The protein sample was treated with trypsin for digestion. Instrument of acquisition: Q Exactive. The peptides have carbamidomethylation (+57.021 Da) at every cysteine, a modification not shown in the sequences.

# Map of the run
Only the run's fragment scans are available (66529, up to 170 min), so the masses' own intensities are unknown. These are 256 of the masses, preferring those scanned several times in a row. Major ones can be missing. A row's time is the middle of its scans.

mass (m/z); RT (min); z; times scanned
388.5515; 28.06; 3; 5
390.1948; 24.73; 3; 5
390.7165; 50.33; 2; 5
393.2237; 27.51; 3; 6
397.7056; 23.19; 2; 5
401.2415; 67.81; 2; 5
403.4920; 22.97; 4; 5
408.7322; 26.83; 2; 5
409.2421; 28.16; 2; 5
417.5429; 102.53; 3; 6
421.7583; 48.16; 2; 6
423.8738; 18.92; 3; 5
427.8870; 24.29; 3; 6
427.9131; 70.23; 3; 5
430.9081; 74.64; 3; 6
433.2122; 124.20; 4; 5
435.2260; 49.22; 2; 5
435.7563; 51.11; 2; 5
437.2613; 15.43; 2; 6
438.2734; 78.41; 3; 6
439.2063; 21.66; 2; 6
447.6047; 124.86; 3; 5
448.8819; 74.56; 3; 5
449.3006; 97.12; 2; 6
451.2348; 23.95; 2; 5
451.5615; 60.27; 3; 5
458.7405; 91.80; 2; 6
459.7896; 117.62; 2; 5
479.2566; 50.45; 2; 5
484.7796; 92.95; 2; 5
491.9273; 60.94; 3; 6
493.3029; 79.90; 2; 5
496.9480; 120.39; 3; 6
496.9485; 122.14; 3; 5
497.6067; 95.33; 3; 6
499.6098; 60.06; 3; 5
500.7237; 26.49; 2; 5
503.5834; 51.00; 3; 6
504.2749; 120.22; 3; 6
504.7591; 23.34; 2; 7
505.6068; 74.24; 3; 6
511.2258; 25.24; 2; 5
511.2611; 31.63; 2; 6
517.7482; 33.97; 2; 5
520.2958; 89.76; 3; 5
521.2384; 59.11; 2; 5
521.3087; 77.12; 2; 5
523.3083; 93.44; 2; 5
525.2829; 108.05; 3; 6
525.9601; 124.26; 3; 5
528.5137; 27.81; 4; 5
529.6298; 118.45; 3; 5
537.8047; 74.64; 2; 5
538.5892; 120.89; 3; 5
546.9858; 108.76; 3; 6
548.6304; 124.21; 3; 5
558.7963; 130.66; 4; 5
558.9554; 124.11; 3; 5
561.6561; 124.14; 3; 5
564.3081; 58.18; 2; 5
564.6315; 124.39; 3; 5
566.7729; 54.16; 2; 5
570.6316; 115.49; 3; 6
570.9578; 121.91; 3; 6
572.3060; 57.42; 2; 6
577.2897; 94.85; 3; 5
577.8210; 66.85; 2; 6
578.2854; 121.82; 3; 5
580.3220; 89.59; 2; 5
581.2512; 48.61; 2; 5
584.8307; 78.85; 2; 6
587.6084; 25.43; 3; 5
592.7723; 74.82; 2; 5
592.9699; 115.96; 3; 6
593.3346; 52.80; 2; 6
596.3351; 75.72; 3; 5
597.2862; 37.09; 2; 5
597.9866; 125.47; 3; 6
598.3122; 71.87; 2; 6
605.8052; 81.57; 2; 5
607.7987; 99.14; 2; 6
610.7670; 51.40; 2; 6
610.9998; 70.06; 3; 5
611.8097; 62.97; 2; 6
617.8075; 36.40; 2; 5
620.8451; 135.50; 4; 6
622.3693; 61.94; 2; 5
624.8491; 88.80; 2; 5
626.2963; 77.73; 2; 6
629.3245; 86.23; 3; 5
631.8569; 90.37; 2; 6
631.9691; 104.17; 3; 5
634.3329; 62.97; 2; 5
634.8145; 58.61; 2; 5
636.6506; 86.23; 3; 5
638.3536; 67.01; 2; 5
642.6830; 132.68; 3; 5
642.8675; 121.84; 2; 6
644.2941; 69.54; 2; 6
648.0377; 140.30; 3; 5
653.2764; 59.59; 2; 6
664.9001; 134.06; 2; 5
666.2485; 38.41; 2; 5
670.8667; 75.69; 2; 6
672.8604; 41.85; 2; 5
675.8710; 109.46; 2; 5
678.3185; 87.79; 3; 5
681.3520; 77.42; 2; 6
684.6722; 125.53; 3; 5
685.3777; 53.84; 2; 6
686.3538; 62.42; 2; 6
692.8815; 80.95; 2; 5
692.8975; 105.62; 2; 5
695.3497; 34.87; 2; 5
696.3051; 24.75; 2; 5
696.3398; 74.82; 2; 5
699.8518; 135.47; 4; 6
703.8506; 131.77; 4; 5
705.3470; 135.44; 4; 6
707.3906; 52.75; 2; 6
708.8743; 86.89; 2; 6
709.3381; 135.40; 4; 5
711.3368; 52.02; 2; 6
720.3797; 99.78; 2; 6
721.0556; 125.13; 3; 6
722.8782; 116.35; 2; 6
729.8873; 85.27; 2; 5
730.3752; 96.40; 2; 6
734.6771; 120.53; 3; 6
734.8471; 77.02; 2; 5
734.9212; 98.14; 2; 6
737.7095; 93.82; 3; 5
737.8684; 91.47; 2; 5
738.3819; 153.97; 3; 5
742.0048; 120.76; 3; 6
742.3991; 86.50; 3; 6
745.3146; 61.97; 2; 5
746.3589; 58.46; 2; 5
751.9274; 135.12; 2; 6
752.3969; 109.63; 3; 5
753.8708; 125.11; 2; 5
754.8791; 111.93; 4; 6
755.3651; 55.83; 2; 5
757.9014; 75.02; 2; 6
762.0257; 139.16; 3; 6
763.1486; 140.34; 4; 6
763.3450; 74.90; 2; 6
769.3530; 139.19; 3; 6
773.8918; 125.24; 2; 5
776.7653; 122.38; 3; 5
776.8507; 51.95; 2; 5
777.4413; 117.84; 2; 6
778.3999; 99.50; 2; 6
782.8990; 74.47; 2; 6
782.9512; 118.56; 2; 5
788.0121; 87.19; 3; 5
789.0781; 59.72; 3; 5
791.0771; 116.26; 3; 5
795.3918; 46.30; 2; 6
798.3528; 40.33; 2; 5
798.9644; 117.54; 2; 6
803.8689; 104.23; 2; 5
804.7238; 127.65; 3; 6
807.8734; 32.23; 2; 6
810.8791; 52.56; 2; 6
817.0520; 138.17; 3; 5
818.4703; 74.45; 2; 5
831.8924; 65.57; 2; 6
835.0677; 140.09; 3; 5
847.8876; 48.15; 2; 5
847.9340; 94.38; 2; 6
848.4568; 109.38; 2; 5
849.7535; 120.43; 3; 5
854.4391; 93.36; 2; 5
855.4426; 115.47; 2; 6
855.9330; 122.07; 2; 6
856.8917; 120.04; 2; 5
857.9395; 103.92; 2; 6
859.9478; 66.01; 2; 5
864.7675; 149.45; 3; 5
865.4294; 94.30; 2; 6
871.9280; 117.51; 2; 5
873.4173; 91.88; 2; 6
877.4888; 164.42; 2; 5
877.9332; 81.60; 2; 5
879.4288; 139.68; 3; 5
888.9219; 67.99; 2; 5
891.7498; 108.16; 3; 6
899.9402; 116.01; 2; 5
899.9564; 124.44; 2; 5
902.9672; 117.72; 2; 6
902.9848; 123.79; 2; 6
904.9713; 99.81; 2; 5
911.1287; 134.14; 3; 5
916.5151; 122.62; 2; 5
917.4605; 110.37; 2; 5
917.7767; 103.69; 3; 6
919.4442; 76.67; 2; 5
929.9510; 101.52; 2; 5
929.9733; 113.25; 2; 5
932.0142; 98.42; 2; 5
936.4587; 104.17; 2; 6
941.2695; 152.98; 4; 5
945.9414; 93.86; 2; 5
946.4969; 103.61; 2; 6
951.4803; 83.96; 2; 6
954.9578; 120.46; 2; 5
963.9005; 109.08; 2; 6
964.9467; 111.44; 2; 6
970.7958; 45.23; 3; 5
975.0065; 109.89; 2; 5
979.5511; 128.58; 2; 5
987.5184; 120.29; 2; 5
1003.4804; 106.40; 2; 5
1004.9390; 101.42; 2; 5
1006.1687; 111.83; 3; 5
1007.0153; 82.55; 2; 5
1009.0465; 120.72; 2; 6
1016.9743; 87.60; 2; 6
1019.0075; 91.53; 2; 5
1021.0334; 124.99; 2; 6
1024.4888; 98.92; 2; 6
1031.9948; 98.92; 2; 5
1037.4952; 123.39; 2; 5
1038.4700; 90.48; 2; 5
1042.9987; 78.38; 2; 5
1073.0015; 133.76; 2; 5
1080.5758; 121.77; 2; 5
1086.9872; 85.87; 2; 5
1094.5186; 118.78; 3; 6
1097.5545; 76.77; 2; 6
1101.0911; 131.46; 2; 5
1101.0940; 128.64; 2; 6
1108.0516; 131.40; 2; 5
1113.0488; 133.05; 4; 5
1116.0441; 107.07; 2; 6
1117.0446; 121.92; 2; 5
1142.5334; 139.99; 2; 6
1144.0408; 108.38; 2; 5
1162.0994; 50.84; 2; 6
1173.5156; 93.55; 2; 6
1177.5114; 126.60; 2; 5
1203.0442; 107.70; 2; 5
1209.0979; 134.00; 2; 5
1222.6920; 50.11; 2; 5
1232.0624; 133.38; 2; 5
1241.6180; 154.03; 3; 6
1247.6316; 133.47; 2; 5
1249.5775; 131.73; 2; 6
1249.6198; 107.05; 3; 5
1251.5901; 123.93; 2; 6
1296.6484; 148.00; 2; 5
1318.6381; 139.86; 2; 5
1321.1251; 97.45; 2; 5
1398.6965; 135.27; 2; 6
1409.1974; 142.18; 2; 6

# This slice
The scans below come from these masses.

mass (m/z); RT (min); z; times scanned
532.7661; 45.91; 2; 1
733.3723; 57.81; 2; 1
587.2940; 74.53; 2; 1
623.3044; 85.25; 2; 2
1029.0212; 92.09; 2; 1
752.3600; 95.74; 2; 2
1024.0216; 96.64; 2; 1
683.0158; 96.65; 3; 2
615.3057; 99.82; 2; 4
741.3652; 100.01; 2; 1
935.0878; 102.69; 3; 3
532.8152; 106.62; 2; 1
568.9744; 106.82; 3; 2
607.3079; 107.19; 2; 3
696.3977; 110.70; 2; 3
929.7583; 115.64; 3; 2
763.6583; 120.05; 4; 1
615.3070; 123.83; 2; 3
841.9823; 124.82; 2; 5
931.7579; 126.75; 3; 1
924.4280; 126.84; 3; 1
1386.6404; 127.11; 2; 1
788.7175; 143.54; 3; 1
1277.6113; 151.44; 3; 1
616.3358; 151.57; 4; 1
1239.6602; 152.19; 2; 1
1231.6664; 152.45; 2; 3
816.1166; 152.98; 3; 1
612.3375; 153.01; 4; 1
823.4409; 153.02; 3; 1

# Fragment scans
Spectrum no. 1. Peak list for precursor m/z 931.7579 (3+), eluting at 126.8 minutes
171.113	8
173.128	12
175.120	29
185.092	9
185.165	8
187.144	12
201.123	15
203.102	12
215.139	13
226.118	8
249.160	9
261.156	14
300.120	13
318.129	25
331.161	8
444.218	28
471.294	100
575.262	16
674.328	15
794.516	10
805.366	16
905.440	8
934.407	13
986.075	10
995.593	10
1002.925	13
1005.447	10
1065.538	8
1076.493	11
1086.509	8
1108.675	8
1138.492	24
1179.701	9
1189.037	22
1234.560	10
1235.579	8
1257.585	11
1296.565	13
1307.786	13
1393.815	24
Shortlist:
1) TTDVTGTIAQFTADDGTAAEMVMPGDR plus a sodium ion in place of a proton (+21.982 Da), site not determined [90%]
Peak identities: internal-VT-CO = 173.128; y1 = 175.120; b2-H2O = 185.092; internal-TI-CO = 187.144; internal-VT = 201.123; b2 = 203.102; internal-TI = 215.139; b3-H2O = 300.120; b3 = 318.129; y4 = 444.218; b6 = 575.262; y6 = 674.328; y7 = 805.366; y8 = 934.407; y19++ = 1002.925; y9 = 1005.447; y10 = 1076.493; y22++ = 1138.492; y23++ = 1189.037; y12 = 1234.560

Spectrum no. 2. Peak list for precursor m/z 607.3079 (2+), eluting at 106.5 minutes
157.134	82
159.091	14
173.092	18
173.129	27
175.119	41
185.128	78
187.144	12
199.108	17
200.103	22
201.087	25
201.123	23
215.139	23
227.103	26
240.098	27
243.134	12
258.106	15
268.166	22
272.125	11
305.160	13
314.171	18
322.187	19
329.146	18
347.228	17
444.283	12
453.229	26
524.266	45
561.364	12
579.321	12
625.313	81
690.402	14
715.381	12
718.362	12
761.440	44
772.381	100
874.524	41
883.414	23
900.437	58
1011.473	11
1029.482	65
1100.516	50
Shortlist:
1) IAEQFTAMFR [99%]
Peak identities: a2 = 157.134; internal-TA = 173.092; y1 = 175.119; b2 = 185.128; internal-AE = 201.087; y2-NH3 = 305.160; b3 = 314.171; y2 = 322.187; internal-AEQ = 329.146; y3 = 453.229; y4 = 524.266; y5 = 625.313; y6 = 772.381; y7-NH3 = 883.414; y7 = 900.437; y8-H2O = 1011.473; y8 = 1029.482; y9 = 1100.516

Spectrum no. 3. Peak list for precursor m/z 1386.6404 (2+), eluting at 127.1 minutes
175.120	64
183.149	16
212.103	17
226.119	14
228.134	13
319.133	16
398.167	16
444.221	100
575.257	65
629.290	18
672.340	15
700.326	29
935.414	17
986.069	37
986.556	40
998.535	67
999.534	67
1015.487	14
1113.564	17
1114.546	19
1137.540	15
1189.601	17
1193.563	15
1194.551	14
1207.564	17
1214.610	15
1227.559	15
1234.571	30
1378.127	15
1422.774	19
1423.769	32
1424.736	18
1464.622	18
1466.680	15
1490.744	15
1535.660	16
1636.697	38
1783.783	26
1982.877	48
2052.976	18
Shortlist:
1) TTDVTGTIAQFTADDGTAAEMVMPGDR picked at isotope +1 [90%]
Peak identities: y1 = 175.120; y4 = 444.221; b6 = 575.257; y24++ = 1227.559; y12 = 1234.571; y14 = 1464.622; y15 = 1535.660; y16 = 1636.697; y17 = 1783.783; y19 = 1982.877

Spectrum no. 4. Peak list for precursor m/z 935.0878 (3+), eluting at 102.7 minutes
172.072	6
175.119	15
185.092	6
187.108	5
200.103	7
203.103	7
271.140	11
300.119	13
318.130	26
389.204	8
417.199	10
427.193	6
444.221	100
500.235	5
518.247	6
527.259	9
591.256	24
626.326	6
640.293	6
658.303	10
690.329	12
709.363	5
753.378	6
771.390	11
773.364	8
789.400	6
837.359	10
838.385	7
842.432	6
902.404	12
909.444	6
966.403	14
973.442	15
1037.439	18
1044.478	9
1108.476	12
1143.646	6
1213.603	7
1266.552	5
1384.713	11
Against scan 1, this peptide measures about 9.99 Da heavier. Recurring here: scan 1's b2, b3, y1 and y4.
Shortlist:
1) TTDVTGTIAQFTADDGTAAEM[Oxidation]VM[Oxidation]PGDR [99%]
Peak identities: y1 = 175.119; b2-H2O = 185.092; internal-AQ = 200.103; b2 = 203.103; b3-H2O = 300.119; b3 = 318.130; a4 = 389.204; b4 = 417.199; y4-NH3 = 427.193; y4 = 444.221; b5-H2O = 500.235; b5 = 518.247; y5-CH4SO = 527.259; y5 = 591.256; y6-CH4SO = 626.326; b7-H2O = 658.303; y6 = 690.329; b8-H2O = 771.390; y7-CH4SO = 773.364; b8 = 789.400; y7 = 837.359; b9-H2O = 842.432; y8-CH4SO = 902.404; y8 = 966.403; y9-CH4SO = 973.442; y9 = 1037.439; y10-CH4SO = 1044.478; y10 = 1108.476; y12 = 1266.552

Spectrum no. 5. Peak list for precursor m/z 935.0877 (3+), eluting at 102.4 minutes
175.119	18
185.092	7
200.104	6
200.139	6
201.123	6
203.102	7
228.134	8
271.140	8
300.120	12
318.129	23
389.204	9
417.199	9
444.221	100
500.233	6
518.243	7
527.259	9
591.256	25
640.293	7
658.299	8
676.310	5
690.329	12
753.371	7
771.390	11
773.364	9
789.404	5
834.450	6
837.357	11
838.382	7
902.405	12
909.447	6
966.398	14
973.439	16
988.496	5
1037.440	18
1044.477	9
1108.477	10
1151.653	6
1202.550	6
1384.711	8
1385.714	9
The same precursor as scan 4 and at about the same time. Shared peaks include scan 4's y1, y4, y5, y6, y7, y8, y9 and y10.
Shortlist:
1) TTDVTGTIAQFTADDGTAAEM[Oxidation]VM[Oxidation]PGDR [99%]
Peak identities: y1 = 175.119; b2-H2O = 185.092; internal-AQ = 200.104; internal-VT = 201.123; b2 = 203.102; b3-H2O = 300.120; b3 = 318.129; a4 = 389.204; b4 = 417.199; y4 = 444.221; b5-H2O = 500.233; b5 = 518.243; y5-CH4SO = 527.259; y5 = 591.256; b7-H2O = 658.299; b7 = 676.310; y6 = 690.329; b8-H2O = 771.390; y7-CH4SO = 773.364; b8 = 789.404; y7 = 837.357; y8-CH4SO = 902.405; y8 = 966.398; y9-CH4SO = 973.439; b10 = 988.496; y9 = 1037.440; y10-CH4SO = 1044.477; y10 = 1108.477; y12-CH4SO = 1202.550

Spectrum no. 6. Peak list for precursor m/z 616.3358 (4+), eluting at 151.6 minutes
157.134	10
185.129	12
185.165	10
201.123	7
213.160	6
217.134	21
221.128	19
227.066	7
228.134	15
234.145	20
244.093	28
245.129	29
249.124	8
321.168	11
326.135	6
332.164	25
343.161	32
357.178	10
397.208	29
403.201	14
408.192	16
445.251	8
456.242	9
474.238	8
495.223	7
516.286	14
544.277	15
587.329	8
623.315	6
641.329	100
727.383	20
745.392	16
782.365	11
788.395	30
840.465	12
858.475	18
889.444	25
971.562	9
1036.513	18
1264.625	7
Shortlist:
1) IAM[Oxidation]LAATGLIVQDLFTFPFYSK [99%]
Peak identities: a2 = 157.134; b2 = 185.129; internal-IV-CO = 185.165; internal-IV = 213.160; internal-FP-CO = 217.134; internal-FT-CO = 221.128; internal-VQ = 228.134; y2 = 234.145; internal-QD = 244.093; internal-FP = 245.129; internal-FT = 249.124; y5++ = 321.168; b3 = 332.164; internal-VQD = 343.161; internal-QDL = 357.178; y3 = 397.208; internal-AM[Oxidation]LA = 403.201; internal-PFY = 408.192; b4 = 445.251; internal-IVQD = 456.242; internal-PFYS = 495.223; b5 = 516.286; y4 = 544.277; y5-H2O = 623.315; y5 = 641.329; b8-H2O = 727.383; b8 = 745.392; y6 = 788.395; b9-H2O = 840.465; b9 = 858.475; y7 = 889.444; b10 = 971.562; y8 = 1036.513; y10 = 1264.625

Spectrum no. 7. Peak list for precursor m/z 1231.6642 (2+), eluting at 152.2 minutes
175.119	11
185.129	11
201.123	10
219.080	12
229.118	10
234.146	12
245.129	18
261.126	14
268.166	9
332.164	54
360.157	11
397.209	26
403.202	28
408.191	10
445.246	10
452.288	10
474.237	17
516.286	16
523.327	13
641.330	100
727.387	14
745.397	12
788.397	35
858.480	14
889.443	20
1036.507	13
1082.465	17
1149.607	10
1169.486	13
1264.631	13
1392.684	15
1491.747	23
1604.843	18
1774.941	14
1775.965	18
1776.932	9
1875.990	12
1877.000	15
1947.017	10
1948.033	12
Same neutral mass as scan 6, at another charge. Recurring here: that scan's b9, y2, y3, y5, y6, y7, y8 and y10.
Shortlist:
1) IAM[Oxidation]LAATGLIVQDLFTFPFYSK [99%]
Peak identities: b2 = 185.129; internal-DL-CO = 201.123; internal-AM[Oxidation] = 219.080; internal-DL = 229.118; y2 = 234.146; internal-FP = 245.129; internal-M[Oxidation]L = 261.126; b3-CH4SO = 268.166; b3 = 332.164; y3 = 397.209; internal-AM[Oxidation]LA = 403.202; internal-PFY = 408.191; b4 = 445.246; b5-CH4SO = 452.288; b5 = 516.286; b6-CH4SO = 523.327; y5 = 641.330; b8-H2O = 727.387; b8 = 745.397; y6 = 788.397; b9 = 858.480; y7 = 889.443; y8 = 1036.507; y9 = 1149.607; y10 = 1264.631; y11 = 1392.684; y12 = 1491.747; y13 = 1604.843; y15 = 1774.941; y16 = 1875.990; y16 M+1 = 1877.000; y17 = 1947.017; y17 M+1 = 1948.033

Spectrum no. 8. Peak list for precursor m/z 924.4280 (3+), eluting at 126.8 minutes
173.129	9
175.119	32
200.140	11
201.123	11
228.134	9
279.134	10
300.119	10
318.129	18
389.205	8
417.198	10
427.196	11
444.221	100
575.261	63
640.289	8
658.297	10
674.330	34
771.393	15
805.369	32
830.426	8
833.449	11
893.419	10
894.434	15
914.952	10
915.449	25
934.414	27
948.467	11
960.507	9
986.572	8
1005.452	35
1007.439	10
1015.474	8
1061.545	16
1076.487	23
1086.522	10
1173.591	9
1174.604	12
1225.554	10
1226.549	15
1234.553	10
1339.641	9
Compared with scan 1, this peptide measures about 21.99 Da lighter. Recurring here: that scan's y1, y4, y6, y7, y8, y9, y10 and y12.
Shortlist:
1) TTDVTGTIAQFTADDGTAAEMVMPGDR [90%]
Peak identities: internal-VT-CO = 173.129; y1 = 175.119; internal-VT = 201.123; b3-H2O = 300.119; b3 = 318.129; a4 = 389.205; b4 = 417.198; y4-NH3 = 427.196; y4 = 444.221; b6 = 575.261; y6 = 674.330; b8-H2O = 771.393; y7 = 805.369; y8 = 934.414; y9 = 1005.452; y10 = 1076.487; y12 = 1234.553

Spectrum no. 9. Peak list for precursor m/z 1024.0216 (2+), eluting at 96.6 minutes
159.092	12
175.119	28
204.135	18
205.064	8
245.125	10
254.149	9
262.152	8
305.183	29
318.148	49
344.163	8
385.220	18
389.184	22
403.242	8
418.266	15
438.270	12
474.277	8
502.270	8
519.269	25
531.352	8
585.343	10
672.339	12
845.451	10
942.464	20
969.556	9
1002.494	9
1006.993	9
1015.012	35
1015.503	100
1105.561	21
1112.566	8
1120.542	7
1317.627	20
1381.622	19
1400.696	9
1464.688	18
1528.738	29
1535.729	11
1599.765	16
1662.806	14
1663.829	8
Shortlist:
1) RVENSLNEGLSLSEAWSR [90%]
Peak identities: imm(W) = 159.092; y1 = 175.119; y2-NH3 = 245.125; y2 = 262.152; b3 = 385.220; y4 = 519.269; b8 = 942.464; p-H2O++ = 1015.012; p-NH3++ = 1015.503; y10 = 1105.561; b10 = 1112.566; b14 = 1528.738; y15 = 1662.806

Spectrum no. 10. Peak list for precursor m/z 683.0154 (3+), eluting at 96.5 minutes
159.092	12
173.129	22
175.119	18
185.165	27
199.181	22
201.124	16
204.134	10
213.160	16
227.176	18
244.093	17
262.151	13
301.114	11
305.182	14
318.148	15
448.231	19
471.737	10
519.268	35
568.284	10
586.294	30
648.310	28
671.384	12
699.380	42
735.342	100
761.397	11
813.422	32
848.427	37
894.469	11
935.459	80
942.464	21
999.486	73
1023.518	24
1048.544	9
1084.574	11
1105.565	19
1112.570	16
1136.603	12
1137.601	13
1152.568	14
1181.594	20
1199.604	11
Same neutral mass as scan 9, in a different charge state and at about the same time. Shared peaks include that scan's b8, b10, y1, y2, y4 and y10.
Shortlist:
1) RVENSLNEGLSLSEAWSR [99%]
Peak identities: imm(W) = 159.092; internal-SL-CO = 173.129; y1 = 175.119; internal-SL = 201.124; internal-EN = 244.093; y2 = 262.151; internal-NEG = 301.114; y3 = 448.231; b8++ = 471.737; y4 = 519.268; b5-H2O = 568.284; b5 = 586.294; y5 = 648.310; a6 = 671.384; b6 = 699.380; y6 = 735.342; b7 = 813.422; y7 = 848.427; y8 = 935.459; b8 = 942.464; b9 = 999.486; y9 = 1048.544; a10 = 1084.574; y10 = 1105.565; b10 = 1112.570; b11-H2O = 1181.594; b11 = 1199.604

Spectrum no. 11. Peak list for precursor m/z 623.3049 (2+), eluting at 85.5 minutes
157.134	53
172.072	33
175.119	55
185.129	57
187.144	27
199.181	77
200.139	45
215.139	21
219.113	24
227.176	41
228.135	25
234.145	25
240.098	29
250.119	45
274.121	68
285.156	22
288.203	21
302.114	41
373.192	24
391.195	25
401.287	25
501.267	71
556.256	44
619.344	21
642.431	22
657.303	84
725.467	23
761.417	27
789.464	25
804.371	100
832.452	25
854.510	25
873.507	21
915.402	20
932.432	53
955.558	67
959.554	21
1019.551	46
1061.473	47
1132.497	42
Compared with scan 2, this peptide measures about 31.99 Da heavier. Recurring here: scan 2's b2 and y1. Moved by the same mass: scan 2's y4 to 556.256, y5 to 657.303, y6 to 804.371, y7 to 932.432, y8 to 1061.473.
Shortlist:
1) IAEQFTAM[Dioxidation]FR [85%]
Peak identities: a2 = 157.134; y1 = 175.119; b2 = 185.129; y4 = 556.256; y5 = 657.303; y6 = 804.371; y7-NH3 = 915.402; y7 = 932.432; y8 = 1061.473

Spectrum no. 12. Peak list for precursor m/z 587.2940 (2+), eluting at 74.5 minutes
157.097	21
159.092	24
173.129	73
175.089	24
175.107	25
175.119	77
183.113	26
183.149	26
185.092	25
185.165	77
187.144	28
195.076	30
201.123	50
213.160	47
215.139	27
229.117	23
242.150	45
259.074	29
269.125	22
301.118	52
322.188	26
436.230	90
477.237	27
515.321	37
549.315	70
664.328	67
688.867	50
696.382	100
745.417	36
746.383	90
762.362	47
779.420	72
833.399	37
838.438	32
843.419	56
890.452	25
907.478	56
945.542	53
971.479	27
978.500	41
Shortlist: unidentified

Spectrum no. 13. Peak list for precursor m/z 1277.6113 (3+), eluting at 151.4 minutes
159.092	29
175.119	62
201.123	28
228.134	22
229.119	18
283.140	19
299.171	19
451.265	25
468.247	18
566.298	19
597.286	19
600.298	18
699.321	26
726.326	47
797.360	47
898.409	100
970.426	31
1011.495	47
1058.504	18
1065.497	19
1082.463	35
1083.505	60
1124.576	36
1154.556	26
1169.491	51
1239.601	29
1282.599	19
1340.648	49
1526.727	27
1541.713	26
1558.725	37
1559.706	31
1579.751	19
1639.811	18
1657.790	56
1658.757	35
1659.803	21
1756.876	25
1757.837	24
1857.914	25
Shortlist:
1) GVDPVECAAAIAGESSTATWTVVW[Dioxidation]TDLLTACDLYR [90%]
Peak identities: imm(W) = 159.092; y1 = 175.119; internal-TV = 201.123; internal-VE = 229.119; y3 = 451.265; b5 = 468.247; y4 = 566.298; b6 = 597.286; y5 = 726.326; y6 = 797.360; y7 = 898.409; b10 = 970.426; y8 = 1011.495; b11-H2O = 1065.497; b11 = 1083.505; y9 = 1124.576; b12 = 1154.556; y10 = 1239.601; y11 = 1340.648; y12-NH3 = 1541.713; y12 = 1558.725; y13 = 1657.790; y14 = 1756.876; y15 = 1857.914

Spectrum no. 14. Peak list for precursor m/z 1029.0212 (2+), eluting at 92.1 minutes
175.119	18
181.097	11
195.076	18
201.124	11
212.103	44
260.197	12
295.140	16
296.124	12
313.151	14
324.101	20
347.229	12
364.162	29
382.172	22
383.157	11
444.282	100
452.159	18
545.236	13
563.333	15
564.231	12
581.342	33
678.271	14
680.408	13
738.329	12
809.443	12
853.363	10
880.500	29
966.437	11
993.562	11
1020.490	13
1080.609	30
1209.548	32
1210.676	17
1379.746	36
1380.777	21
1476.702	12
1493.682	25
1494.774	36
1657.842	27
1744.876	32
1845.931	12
Shortlist:
1) NPTSYDGLESIAEVHPSIK [99%]
Peak identities: b2-NH3 = 195.076; internal-SI = 201.124; b2 = 212.103; y2 = 260.197; b3-H2O = 295.140; b3-NH3 = 296.124; b3 = 313.151; y3 = 347.229; b4-H2O = 382.172; b4-NH3 = 383.157; y4 = 444.282; b5-H2O = 545.236; y5-H2O = 563.333; internal-PTSYD = 564.231; y5 = 581.342; b6 = 678.271; y6 = 680.408; y7 = 809.443; y8 = 880.500; y9 = 993.562; p-NH3++ = 1020.490; y10 = 1080.609; y13 = 1379.746; b14 = 1476.702; y14 = 1494.774; y15 = 1657.842; y16 = 1744.876; y17 = 1845.931

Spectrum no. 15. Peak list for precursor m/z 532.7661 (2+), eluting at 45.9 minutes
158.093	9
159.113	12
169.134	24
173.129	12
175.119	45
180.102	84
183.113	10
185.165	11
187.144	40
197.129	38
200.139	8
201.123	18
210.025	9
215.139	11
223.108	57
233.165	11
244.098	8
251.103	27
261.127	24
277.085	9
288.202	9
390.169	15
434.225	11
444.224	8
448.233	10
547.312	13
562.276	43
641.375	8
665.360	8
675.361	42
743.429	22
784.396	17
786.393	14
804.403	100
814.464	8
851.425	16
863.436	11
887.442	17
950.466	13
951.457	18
Shortlist:
1) LM[Oxidation]EINCIR [99%]
Peak identities: y1-NH3 = 158.093; y1 = 175.119; b2-CH4SO = 197.129; b2 = 261.127; y2 = 288.202; b3 = 390.169; y3 = 448.233; y4 = 562.276; y5 = 675.361; y6-H2O = 786.393; y6 = 804.403; y7-CH4SO = 887.442

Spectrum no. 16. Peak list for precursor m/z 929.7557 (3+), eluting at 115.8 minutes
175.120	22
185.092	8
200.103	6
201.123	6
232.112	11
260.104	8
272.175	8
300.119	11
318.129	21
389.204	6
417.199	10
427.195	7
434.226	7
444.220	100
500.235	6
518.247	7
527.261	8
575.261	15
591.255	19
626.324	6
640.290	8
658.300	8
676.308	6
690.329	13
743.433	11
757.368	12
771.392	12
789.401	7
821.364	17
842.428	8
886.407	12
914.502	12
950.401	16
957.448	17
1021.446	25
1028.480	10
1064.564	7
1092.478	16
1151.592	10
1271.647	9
Compared with scan 5, this peptide measures about 16.00 Da lighter. Shared peaks include that scan's b4, b5, b7, b8, y1, y4, y5 and y6. Moved by the same mass: scan 5's y7 to 821.364, y8 to 950.401, y9 to 1021.446, y10 to 1092.478.
Shortlist:
1) TTDVTGTIAQFTADDGTAAEMVM[Oxidation]PGDR [95%]
Peak identities: y1 = 175.120; b2-H2O = 185.092; internal-AQ = 200.103; internal-VT = 201.123; b3-H2O = 300.119; b3 = 318.129; a4 = 389.204; b4 = 417.199; y4-NH3 = 427.195; y4 = 444.220; b5-H2O = 500.235; b5 = 518.247; y5-CH4SO = 527.261; b6 = 575.261; y5 = 591.255; y6-CH4SO = 626.324; b7-H2O = 658.300; b7 = 676.308; y6 = 690.329; y7-CH4SO = 757.368; b8-H2O = 771.392; b8 = 789.401; y7 = 821.364; b9-H2O = 842.428; y8-CH4SO = 886.407; y8 = 950.401; y9-CH4SO = 957.448; y9 = 1021.446; y10-CH4SO = 1028.480; y10 = 1092.478

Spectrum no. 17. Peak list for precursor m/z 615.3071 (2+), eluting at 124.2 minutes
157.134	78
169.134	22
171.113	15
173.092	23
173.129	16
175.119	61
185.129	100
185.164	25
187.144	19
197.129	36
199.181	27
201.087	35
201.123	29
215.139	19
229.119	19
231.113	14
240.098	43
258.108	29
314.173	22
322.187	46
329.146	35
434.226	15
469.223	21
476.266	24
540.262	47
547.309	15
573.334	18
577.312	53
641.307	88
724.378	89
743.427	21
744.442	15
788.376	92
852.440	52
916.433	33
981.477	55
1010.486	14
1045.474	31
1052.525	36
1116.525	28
Compared with scan 2, the neutral mass is about 16.00 Da heavier. Recurring here: that scan's b2, b3, y1 and y2. Moved by the same mass: scan 2's y3 to 469.223, y4 to 540.262, y5 to 641.307, y6 to 788.376, y7 to 916.433.
Shortlist:
1) IAEQFTAM[Oxidation]FR [99%]
Peak identities: a2 = 157.134; internal-TA = 173.092; y1 = 175.119; b2 = 185.129; internal-AE = 201.087; internal-EQ-H2O = 240.098; internal-EQ = 258.108; b3 = 314.173; y2 = 322.187; internal-AEQ = 329.146; y3 = 469.223; y4 = 540.262; y5-CH4SO = 577.312; y5 = 641.307; y6-CH4SO = 724.378; y6 = 788.376; y7-CH4SO = 852.440; y7 = 916.433; y8-CH4SO = 981.477; y8 = 1045.474; y9 = 1116.525

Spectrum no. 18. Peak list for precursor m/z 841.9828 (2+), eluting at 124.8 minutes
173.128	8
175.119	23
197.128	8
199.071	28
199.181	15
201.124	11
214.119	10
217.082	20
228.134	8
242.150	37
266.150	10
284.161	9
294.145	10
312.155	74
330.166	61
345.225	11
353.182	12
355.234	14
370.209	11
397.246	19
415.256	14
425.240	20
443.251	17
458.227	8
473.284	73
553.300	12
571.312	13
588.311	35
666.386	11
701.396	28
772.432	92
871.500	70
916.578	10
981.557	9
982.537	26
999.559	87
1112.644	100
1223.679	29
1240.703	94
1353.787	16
Shortlist:
1) AGISLSVEDLRVPPTK picked at isotope +1 [35%]
Peak identities: b3 = 242.150; y4-NH3 = 425.240; b11++ = 571.312; b12-NH3 = 1223.679; b12 = 1240.703; y12 = 1353.787

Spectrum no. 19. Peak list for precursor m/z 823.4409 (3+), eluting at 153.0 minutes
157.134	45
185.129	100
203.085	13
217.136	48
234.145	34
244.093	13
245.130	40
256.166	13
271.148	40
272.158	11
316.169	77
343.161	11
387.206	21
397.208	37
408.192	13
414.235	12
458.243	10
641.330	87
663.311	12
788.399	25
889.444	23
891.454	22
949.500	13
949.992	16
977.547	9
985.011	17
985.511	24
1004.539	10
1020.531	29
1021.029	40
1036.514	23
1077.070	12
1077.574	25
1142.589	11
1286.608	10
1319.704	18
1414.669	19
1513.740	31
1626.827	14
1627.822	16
Compared with scan 6, this peptide measures about 5.99 Da heavier. Shared peaks include scan 6's b2, y2, y3, y5, y6, y7 and y8.
Shortlist:
1) IAMLAATGLIVQDLFTFPFYSK with a sodium ion in place of a proton (+21.982 Da); the site is not settled [90%]
Peak identities: a2 = 157.134; b2 = 185.129; internal-AM = 203.085; internal-ML-CO = 217.136; y2 = 234.145; internal-ML = 245.130; internal-LAA = 256.166; internal-TGL = 272.158; b3 = 316.169; internal-AMLA = 387.206; y3 = 397.208; internal-PFY = 408.192; y5 = 641.330; y6 = 788.399; y7 = 889.444; y17++ = 985.011; y17++ M+1 = 985.511; y18++ = 1020.531; y18++ M+1 = 1021.029; y8 = 1036.514; y19++ = 1077.070; y19++ M+1 = 1077.574; y20++ = 1142.589; y10 = 1286.608; b13 = 1319.704; y11 = 1414.669; y12 = 1513.740; y13 = 1626.827; y13 M+1 = 1627.822

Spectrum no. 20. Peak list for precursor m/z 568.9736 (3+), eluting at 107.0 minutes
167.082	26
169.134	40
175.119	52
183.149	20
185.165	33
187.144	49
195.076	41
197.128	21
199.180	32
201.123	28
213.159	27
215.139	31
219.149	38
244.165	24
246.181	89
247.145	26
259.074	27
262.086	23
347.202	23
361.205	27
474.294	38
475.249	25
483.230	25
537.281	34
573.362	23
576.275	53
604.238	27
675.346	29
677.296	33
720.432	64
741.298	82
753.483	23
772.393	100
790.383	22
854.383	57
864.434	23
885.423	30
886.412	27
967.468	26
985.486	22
Shortlist:
1) EM[Oxidation]GGRPDLIFVIDVK [90%]
Peak identities: y2 = 246.181; b2-H2O = 259.074; internal-M[Oxidation]GG = 262.086; y3 = 361.205; y4 = 474.294; b5-CH4SO = 483.230; y5 = 573.362; y6 = 720.432; b7-H2O = 741.298; b8-H2O = 854.383; b9-H2O = 967.468; b9 = 985.486

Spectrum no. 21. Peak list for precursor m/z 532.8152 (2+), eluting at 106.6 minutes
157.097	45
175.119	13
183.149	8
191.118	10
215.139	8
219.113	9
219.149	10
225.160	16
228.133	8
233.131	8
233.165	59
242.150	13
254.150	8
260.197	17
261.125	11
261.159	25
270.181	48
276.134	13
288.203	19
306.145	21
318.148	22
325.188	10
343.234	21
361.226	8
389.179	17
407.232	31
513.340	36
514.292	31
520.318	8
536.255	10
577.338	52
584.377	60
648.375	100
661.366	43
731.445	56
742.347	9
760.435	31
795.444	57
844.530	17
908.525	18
Shortlist:
1) GVLFAGLM[Oxidation]IK [99%]
Peak identities: b2 = 157.097; internal-AGL = 242.150; y2 = 260.197; b3 = 270.181; internal-FAG = 276.134; internal-GLM[Oxidation] = 318.148; y3-CH4SO = 343.234; y3 = 407.232; y5-CH4SO = 513.340; y4 = 520.318; y5 = 577.338; y6-CH4SO = 584.377; y6 = 648.375; y7-CH4SO = 731.445; y7 = 795.444; y8-CH4SO = 844.530; y8 = 908.525

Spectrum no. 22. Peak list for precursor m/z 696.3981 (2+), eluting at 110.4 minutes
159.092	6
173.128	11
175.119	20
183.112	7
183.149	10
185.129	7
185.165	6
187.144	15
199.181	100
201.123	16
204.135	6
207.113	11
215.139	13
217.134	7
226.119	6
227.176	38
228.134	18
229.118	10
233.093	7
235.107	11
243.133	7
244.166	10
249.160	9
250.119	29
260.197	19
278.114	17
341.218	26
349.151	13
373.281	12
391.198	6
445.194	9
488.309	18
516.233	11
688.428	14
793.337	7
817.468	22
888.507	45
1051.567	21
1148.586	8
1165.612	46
Shortlist: none found

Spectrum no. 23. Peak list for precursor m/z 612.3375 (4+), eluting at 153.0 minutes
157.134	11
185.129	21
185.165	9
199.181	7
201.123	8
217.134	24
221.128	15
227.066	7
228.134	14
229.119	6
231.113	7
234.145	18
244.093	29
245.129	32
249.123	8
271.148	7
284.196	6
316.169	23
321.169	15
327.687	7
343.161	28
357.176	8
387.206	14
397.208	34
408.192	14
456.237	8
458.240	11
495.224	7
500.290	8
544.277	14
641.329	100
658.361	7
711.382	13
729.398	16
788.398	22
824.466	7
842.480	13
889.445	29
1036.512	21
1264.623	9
Against scan 7, this peptide measures about 15.99 Da lighter. The peaks in common include scan 7's b2, y2, y3, y5, y6, y7, y8 and y10. Shifted by that mass: scan 7's b3 to 316.169, b5 to 500.290, b8 to 729.398, b9 to 842.480.
Shortlist:
1) IAMLAATGLIVQDLFTFPFYSK [99%]
Peak identities: a2 = 157.134; b2 = 185.129; internal-DL-CO = 201.123; internal-FP-CO = 217.134; internal-FT-CO = 221.128; internal-VQ = 228.134; internal-DL = 229.119; internal-FT-H2O = 231.113; y2 = 234.145; internal-QD = 244.093; internal-FP = 245.129; internal-FT = 249.123; internal-GLI = 284.196; b3 = 316.169; y5++ = 321.169; internal-VQD = 343.161; internal-QDL = 357.176; internal-AMLA = 387.206; y3 = 397.208; internal-PFY = 408.192; internal-PFYS = 495.224; b5 = 500.290; y4 = 544.277; y5 = 641.329; b8-H2O = 711.382; b8 = 729.398; y6 = 788.398; b9-H2O = 824.466; b9 = 842.480; y7 = 889.445; y8 = 1036.512; y10 = 1264.623

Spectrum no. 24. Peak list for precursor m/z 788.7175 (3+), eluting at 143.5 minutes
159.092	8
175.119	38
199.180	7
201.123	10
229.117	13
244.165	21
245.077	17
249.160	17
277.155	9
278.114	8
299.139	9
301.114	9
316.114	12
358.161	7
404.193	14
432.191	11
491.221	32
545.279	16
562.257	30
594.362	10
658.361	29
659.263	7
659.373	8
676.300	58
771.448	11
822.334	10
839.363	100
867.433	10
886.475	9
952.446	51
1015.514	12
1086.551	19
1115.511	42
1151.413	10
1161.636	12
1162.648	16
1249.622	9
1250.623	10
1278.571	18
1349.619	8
Shortlist:
1) AM[Oxidation]GGVLLIDEAYYLYNASNDR [99%]
Peak identities: y1 = 175.119; internal-ID-CO = 201.123; internal-ID = 229.117; internal-DE = 245.077; internal-YL-CO = 249.160; internal-YL = 277.155; internal-YN = 278.114; internal-DEA = 316.114; internal-IDE = 358.161; y3 = 404.193; b5 = 432.191; y4 = 491.221; b6 = 545.279; y5 = 562.257; b7-CH4SO = 594.362; b7 = 658.361; y6 = 676.300; b8 = 771.448; y7-NH3 = 822.334; y7 = 839.363; b9 = 886.475; y8 = 952.446; b10 = 1015.514; b11 = 1086.551; y9 = 1115.511; b12 = 1249.622; b12 M+1 = 1250.623; y10 = 1278.571; y11 = 1349.619

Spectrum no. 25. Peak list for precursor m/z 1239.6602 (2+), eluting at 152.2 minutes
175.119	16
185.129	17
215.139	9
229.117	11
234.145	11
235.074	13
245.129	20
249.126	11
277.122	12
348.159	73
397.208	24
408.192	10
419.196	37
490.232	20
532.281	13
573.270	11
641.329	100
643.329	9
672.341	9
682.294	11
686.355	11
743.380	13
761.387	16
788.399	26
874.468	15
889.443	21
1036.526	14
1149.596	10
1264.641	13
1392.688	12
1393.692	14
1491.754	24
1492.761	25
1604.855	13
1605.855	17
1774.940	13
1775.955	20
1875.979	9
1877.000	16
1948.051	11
Compared with scan 23, the neutral mass is about 31.98 Da heavier. Recurring here: scan 23's b2, y2, y3, y5, y6, y7 and y8. Moved by the same mass: scan 23's b3 to 348.159, b5 to 532.281, b8 to 761.387, b9 to 874.468.
Shortlist:
1) IAM[Dioxidation]LAATGLIVQDLFTFPFYSK [90%]
Peak identities: b2 = 185.129; internal-DL = 229.117; y2 = 234.145; internal-AM[Dioxidation] = 235.074; internal-FP = 245.129; internal-M[Dioxidation]L-CO = 249.126; internal-M[Dioxidation]L = 277.122; b3 = 348.159; y3 = 397.208; internal-PFY = 408.192; internal-AM[Dioxidation]LA = 419.196; b5 = 532.281; y5 = 641.329; b7-H2O = 686.355; b8-H2O = 743.380; b8 = 761.387; y6 = 788.399; b9 = 874.468; y7 = 889.443; y8 = 1036.526; y9 = 1149.596; y11 = 1392.688; y11 M+1 = 1393.692; y12 = 1491.754; y12 M+1 = 1492.761; y15 = 1774.940; y15 M+1 = 1775.955; y16 = 1875.979

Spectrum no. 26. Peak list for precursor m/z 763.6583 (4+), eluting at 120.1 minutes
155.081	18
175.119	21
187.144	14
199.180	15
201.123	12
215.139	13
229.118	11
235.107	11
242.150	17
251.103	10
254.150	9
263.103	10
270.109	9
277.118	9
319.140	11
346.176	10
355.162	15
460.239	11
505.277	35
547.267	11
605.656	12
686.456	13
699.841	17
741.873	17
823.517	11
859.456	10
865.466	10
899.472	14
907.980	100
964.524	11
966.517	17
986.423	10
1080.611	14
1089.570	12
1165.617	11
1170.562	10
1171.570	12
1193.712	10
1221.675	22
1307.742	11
Shortlist:
1) LTNGFEVISYIPGESHNLQEHSVVLIR [90%]
Peak identities: internal-PG = 155.081; y1 = 175.119; a2 = 187.144; internal-IS = 201.123; b2 = 215.139; internal-EV = 229.118; internal-LQ = 242.150; internal-SY = 251.103; internal-FE = 277.118; internal-NGF = 319.140; y16+++ = 605.656; y6 = 686.456; y7 = 823.517; y15++ = 859.456; y16-NH3++ = 899.472; y16++ = 907.980; y17++ = 964.524; y9 = 1080.611; y19++ = 1089.570; y10 = 1193.712; y11 = 1307.742

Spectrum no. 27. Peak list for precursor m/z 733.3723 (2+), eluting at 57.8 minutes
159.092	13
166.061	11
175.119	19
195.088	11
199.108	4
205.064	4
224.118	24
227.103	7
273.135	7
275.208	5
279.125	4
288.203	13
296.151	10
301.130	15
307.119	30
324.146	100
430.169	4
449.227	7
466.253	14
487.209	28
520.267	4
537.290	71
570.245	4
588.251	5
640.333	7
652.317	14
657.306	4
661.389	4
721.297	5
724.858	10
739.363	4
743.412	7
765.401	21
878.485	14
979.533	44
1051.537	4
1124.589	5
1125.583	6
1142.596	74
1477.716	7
Shortlist:
1) WHYTIIDAPGHR [99%]
Peak identities: imm(W) = 159.092; y1 = 175.119; internal-GH = 195.088; internal-HY-CO = 273.135; a2 = 296.151; internal-HY = 301.130; b2 = 324.146; y4-NH3 = 449.227; y4 = 466.253; b3 = 487.209; y5-NH3 = 520.267; y5 = 537.290; b4-H2O = 570.245; b4 = 588.251; y11++ = 640.333; y6 = 652.317; p-NH3++ = 724.858; y7 = 765.401; y8 = 878.485; y9 = 979.533; y10-H2O = 1124.589; y10-H2O M+1 = 1125.583; y10 = 1142.596

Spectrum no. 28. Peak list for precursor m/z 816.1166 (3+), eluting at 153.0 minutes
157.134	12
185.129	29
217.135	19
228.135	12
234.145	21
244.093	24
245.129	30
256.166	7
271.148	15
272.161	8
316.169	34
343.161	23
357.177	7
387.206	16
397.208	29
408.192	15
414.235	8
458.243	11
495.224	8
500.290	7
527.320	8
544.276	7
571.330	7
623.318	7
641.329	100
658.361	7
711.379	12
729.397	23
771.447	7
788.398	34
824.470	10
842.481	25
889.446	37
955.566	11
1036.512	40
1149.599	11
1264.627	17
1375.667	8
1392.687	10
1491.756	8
The same neutral mass as scan 23, at another charge and at about the same time. Shared peaks include that scan's y2, y3, y4, y5, y6, y7, y8 and y10.
Shortlist:
1) IAMLAATGLIVQDLFTFPFYSK [98%]
Peak identities: a2 = 157.134; b2 = 185.129; internal-FP-CO = 217.135; internal-VQ = 228.135; y2 = 234.145; internal-QD = 244.093; internal-FP = 245.129; internal-LAA = 256.166; internal-TGL = 272.161; b3 = 316.169; internal-VQD = 343.161; internal-QDL = 357.177; internal-AMLA = 387.206; y3 = 397.208; internal-PFY = 408.192; internal-PFYS = 495.224; b5 = 500.290; y4 = 544.276; b6 = 571.330; y5-H2O = 623.318; y5 = 641.329; b8 = 729.397; y6 = 788.398; b9-H2O = 824.470; b9 = 842.481; y7 = 889.446; b10 = 955.566; y8 = 1036.512; y9 = 1149.599; y10 = 1264.627; y11-NH3 = 1375.667; y11 = 1392.687; y12 = 1491.756

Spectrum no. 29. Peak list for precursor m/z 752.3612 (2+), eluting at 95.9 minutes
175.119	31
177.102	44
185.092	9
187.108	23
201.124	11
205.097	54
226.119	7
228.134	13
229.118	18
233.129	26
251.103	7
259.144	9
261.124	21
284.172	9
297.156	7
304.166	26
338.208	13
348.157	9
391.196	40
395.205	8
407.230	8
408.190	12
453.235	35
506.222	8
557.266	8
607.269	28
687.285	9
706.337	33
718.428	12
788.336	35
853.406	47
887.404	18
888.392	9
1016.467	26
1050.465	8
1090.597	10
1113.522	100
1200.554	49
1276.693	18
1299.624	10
Shortlist:
1) GFVSPYFVTDTDR [99%]
Peak identities: y1 = 175.119; a2 = 177.102; internal-SP = 185.092; internal-VS = 187.108; internal-VT = 201.124; b2 = 205.097; internal-PY-CO = 233.129; internal-PY = 261.124; b3 = 304.166; internal-SPY = 348.157; b4 = 391.196; internal-PYF = 408.190; y4 = 506.222; y9++ = 557.266; y5 = 607.269; y6 = 706.337; y7 = 853.406; y8 = 1016.467; b10 = 1113.522; y10 = 1200.554; y11 = 1299.624

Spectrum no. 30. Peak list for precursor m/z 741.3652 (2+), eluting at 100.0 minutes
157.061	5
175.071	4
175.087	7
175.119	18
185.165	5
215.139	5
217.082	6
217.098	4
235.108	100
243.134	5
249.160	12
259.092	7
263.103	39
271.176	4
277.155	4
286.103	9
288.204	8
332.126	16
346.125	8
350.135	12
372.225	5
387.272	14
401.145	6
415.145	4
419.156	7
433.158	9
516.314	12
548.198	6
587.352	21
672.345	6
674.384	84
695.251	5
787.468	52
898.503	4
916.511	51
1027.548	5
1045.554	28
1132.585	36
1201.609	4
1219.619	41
Shortlist:
1) DFSSEEISAEVLR [99%]
Peak identities: internal-SS-H2O = 157.061; internal-SS = 175.071; y1 = 175.119; internal-EI-CO = 215.139; internal-SE = 217.082; a2 = 235.108; internal-EI = 243.134; internal-EE = 259.092; b2 = 263.103; y2-NH3 = 271.176; y2 = 288.204; b3-H2O = 332.126; internal-SEE = 346.125; b3 = 350.135; y3 = 387.272; b4-H2O = 419.156; internal-SSEE = 433.158; y4 = 516.314; b5-H2O = 548.198; y5 = 587.352; y6 = 674.384; b6 = 695.251; y7 = 787.468; y8-H2O = 898.503; y8 = 916.511; y9-H2O = 1027.548; y9 = 1045.554; y10 = 1132.585; y11-H2O = 1201.609; y11 = 1219.619

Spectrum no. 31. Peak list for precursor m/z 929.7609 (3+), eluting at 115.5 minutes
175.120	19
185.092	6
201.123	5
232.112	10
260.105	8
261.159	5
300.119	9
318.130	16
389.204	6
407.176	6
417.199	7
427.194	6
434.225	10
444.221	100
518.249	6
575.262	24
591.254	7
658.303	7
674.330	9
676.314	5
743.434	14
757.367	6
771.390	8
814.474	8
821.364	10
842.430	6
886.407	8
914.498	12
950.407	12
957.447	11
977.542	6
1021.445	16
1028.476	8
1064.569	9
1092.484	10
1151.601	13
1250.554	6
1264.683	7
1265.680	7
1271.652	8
Same precursor as scan 16 and at about the same time. A modification may sit on another residue here, which would move the fragments between the two sites. Recurring here: scan 16's b6, b7, y1, y4, y7, y8, y9 and y10.
Shortlist:
1) TTDVTGTIAQFTADDGTAAEM[Oxidation]VMPGDR [95%]
Peak identities: y1 = 175.120; b2-H2O = 185.092; internal-VT = 201.123; b3-H2O = 300.119; b3 = 318.130; a4 = 389.204; b4 = 417.199; y4-NH3 = 427.194; y4 = 444.221; b5 = 518.249; b6 = 575.262; b7-H2O = 658.303; y6 = 674.330; b7 = 676.314; y7-CH4SO = 757.367; b8-H2O = 771.390; y7 = 821.364; b9-H2O = 842.430; y8-CH4SO = 886.407; y8 = 950.407; y9-CH4SO = 957.447; y9 = 1021.445; y10 = 1092.484; y12 = 1250.554

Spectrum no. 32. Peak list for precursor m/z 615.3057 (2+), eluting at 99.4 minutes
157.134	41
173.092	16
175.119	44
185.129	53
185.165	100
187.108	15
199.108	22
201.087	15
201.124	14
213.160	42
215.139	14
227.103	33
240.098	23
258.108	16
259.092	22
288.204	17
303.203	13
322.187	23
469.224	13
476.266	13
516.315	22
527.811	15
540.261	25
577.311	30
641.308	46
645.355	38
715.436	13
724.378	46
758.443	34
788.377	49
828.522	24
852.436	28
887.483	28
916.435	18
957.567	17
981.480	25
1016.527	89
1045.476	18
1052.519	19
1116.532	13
The same precursor as scan 17, but 25 min earlier. Shared peaks include that scan's y1, y2, y3, y4, y5, y6, y7 and y8.
Shortlist:
1) IAEQFTAM[Oxidation]FR [99%]
Peak identities: a2 = 157.134; y1 = 175.119; b2 = 185.129; y2 = 322.187; y3 = 469.224; y4-CH4SO = 476.266; y4 = 540.261; y5-CH4SO = 577.311; y5 = 641.308; y6-CH4SO = 724.378; y6 = 788.377; y7-CH4SO = 852.436; y7 = 916.435; y8-CH4SO = 981.480; y8 = 1045.476; y9-CH4SO = 1052.519

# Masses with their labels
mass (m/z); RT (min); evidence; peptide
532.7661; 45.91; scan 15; LM[Oxidation]EINCIR
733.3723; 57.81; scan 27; WHYTIIDAPGHR
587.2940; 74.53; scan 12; unknown
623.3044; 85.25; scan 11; IAEQFTAM[Dioxidation]FR
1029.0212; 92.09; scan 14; NPTSYDGLESIAEVHPSIK
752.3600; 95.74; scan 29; GFVSPYFVTDTDR
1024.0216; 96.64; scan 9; RVENSLNEGLSLSEAWSR
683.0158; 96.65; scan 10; RVENSLNEGLSLSEAWSR
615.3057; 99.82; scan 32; IAEQFTAM[Oxidation]FR
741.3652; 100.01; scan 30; DFSSEEISAEVLR
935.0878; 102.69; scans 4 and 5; TTDVTGTIAQFTADDGTAAEM[Oxidation]VM[Oxidation]PGDR
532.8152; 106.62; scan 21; GVLFAGLM[Oxidation]IK
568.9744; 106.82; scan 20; EM[Oxidation]GGRPDLIFVIDVK
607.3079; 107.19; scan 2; IAEQFTAMFR
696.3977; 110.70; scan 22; unknown
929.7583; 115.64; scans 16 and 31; TTDVTGTIAQFTADDGTAAEM[Oxidation]VMPGDR
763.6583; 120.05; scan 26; LTNGFEVISYIPGESHNLQEHSVVLIR
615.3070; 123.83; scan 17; IAEQFTAM[Oxidation]FR
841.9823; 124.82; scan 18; AGISLSVEDLRVPPTK picked at isotope +1 (only a guess)
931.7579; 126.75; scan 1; TTDVTGTIAQFTADDGTAAEMVMPGDR with a sodium ion in place of a proton (+21.982 Da); the site is not settled
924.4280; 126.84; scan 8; TTDVTGTIAQFTADDGTAAEMVMPGDR
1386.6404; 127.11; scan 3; TTDVTGTIAQFTADDGTAAEMVMPGDR picked at isotope +1
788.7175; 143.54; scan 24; AM[Oxidation]GGVLLIDEAYYLYNASNDR
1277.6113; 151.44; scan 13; GVDPVECAAAIAGESSTATWTVVW[Dioxidation]TDLLTACDLYR
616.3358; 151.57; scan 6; IAM[Oxidation]LAATGLIVQDLFTFPFYSK
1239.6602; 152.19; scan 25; IAM[Dioxidation]LAATGLIVQDLFTFPFYSK
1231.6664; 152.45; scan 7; IAM[Oxidation]LAATGLIVQDLFTFPFYSK
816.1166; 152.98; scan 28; IAMLAATGLIVQDLFTFPFYSK
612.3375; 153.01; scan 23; IAMLAATGLIVQDLFTFPFYSK
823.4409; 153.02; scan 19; IAMLAATGLIVQDLFTFPFYSK, carrying a sodium ion in place of a proton (+21.982 Da) at an undetermined site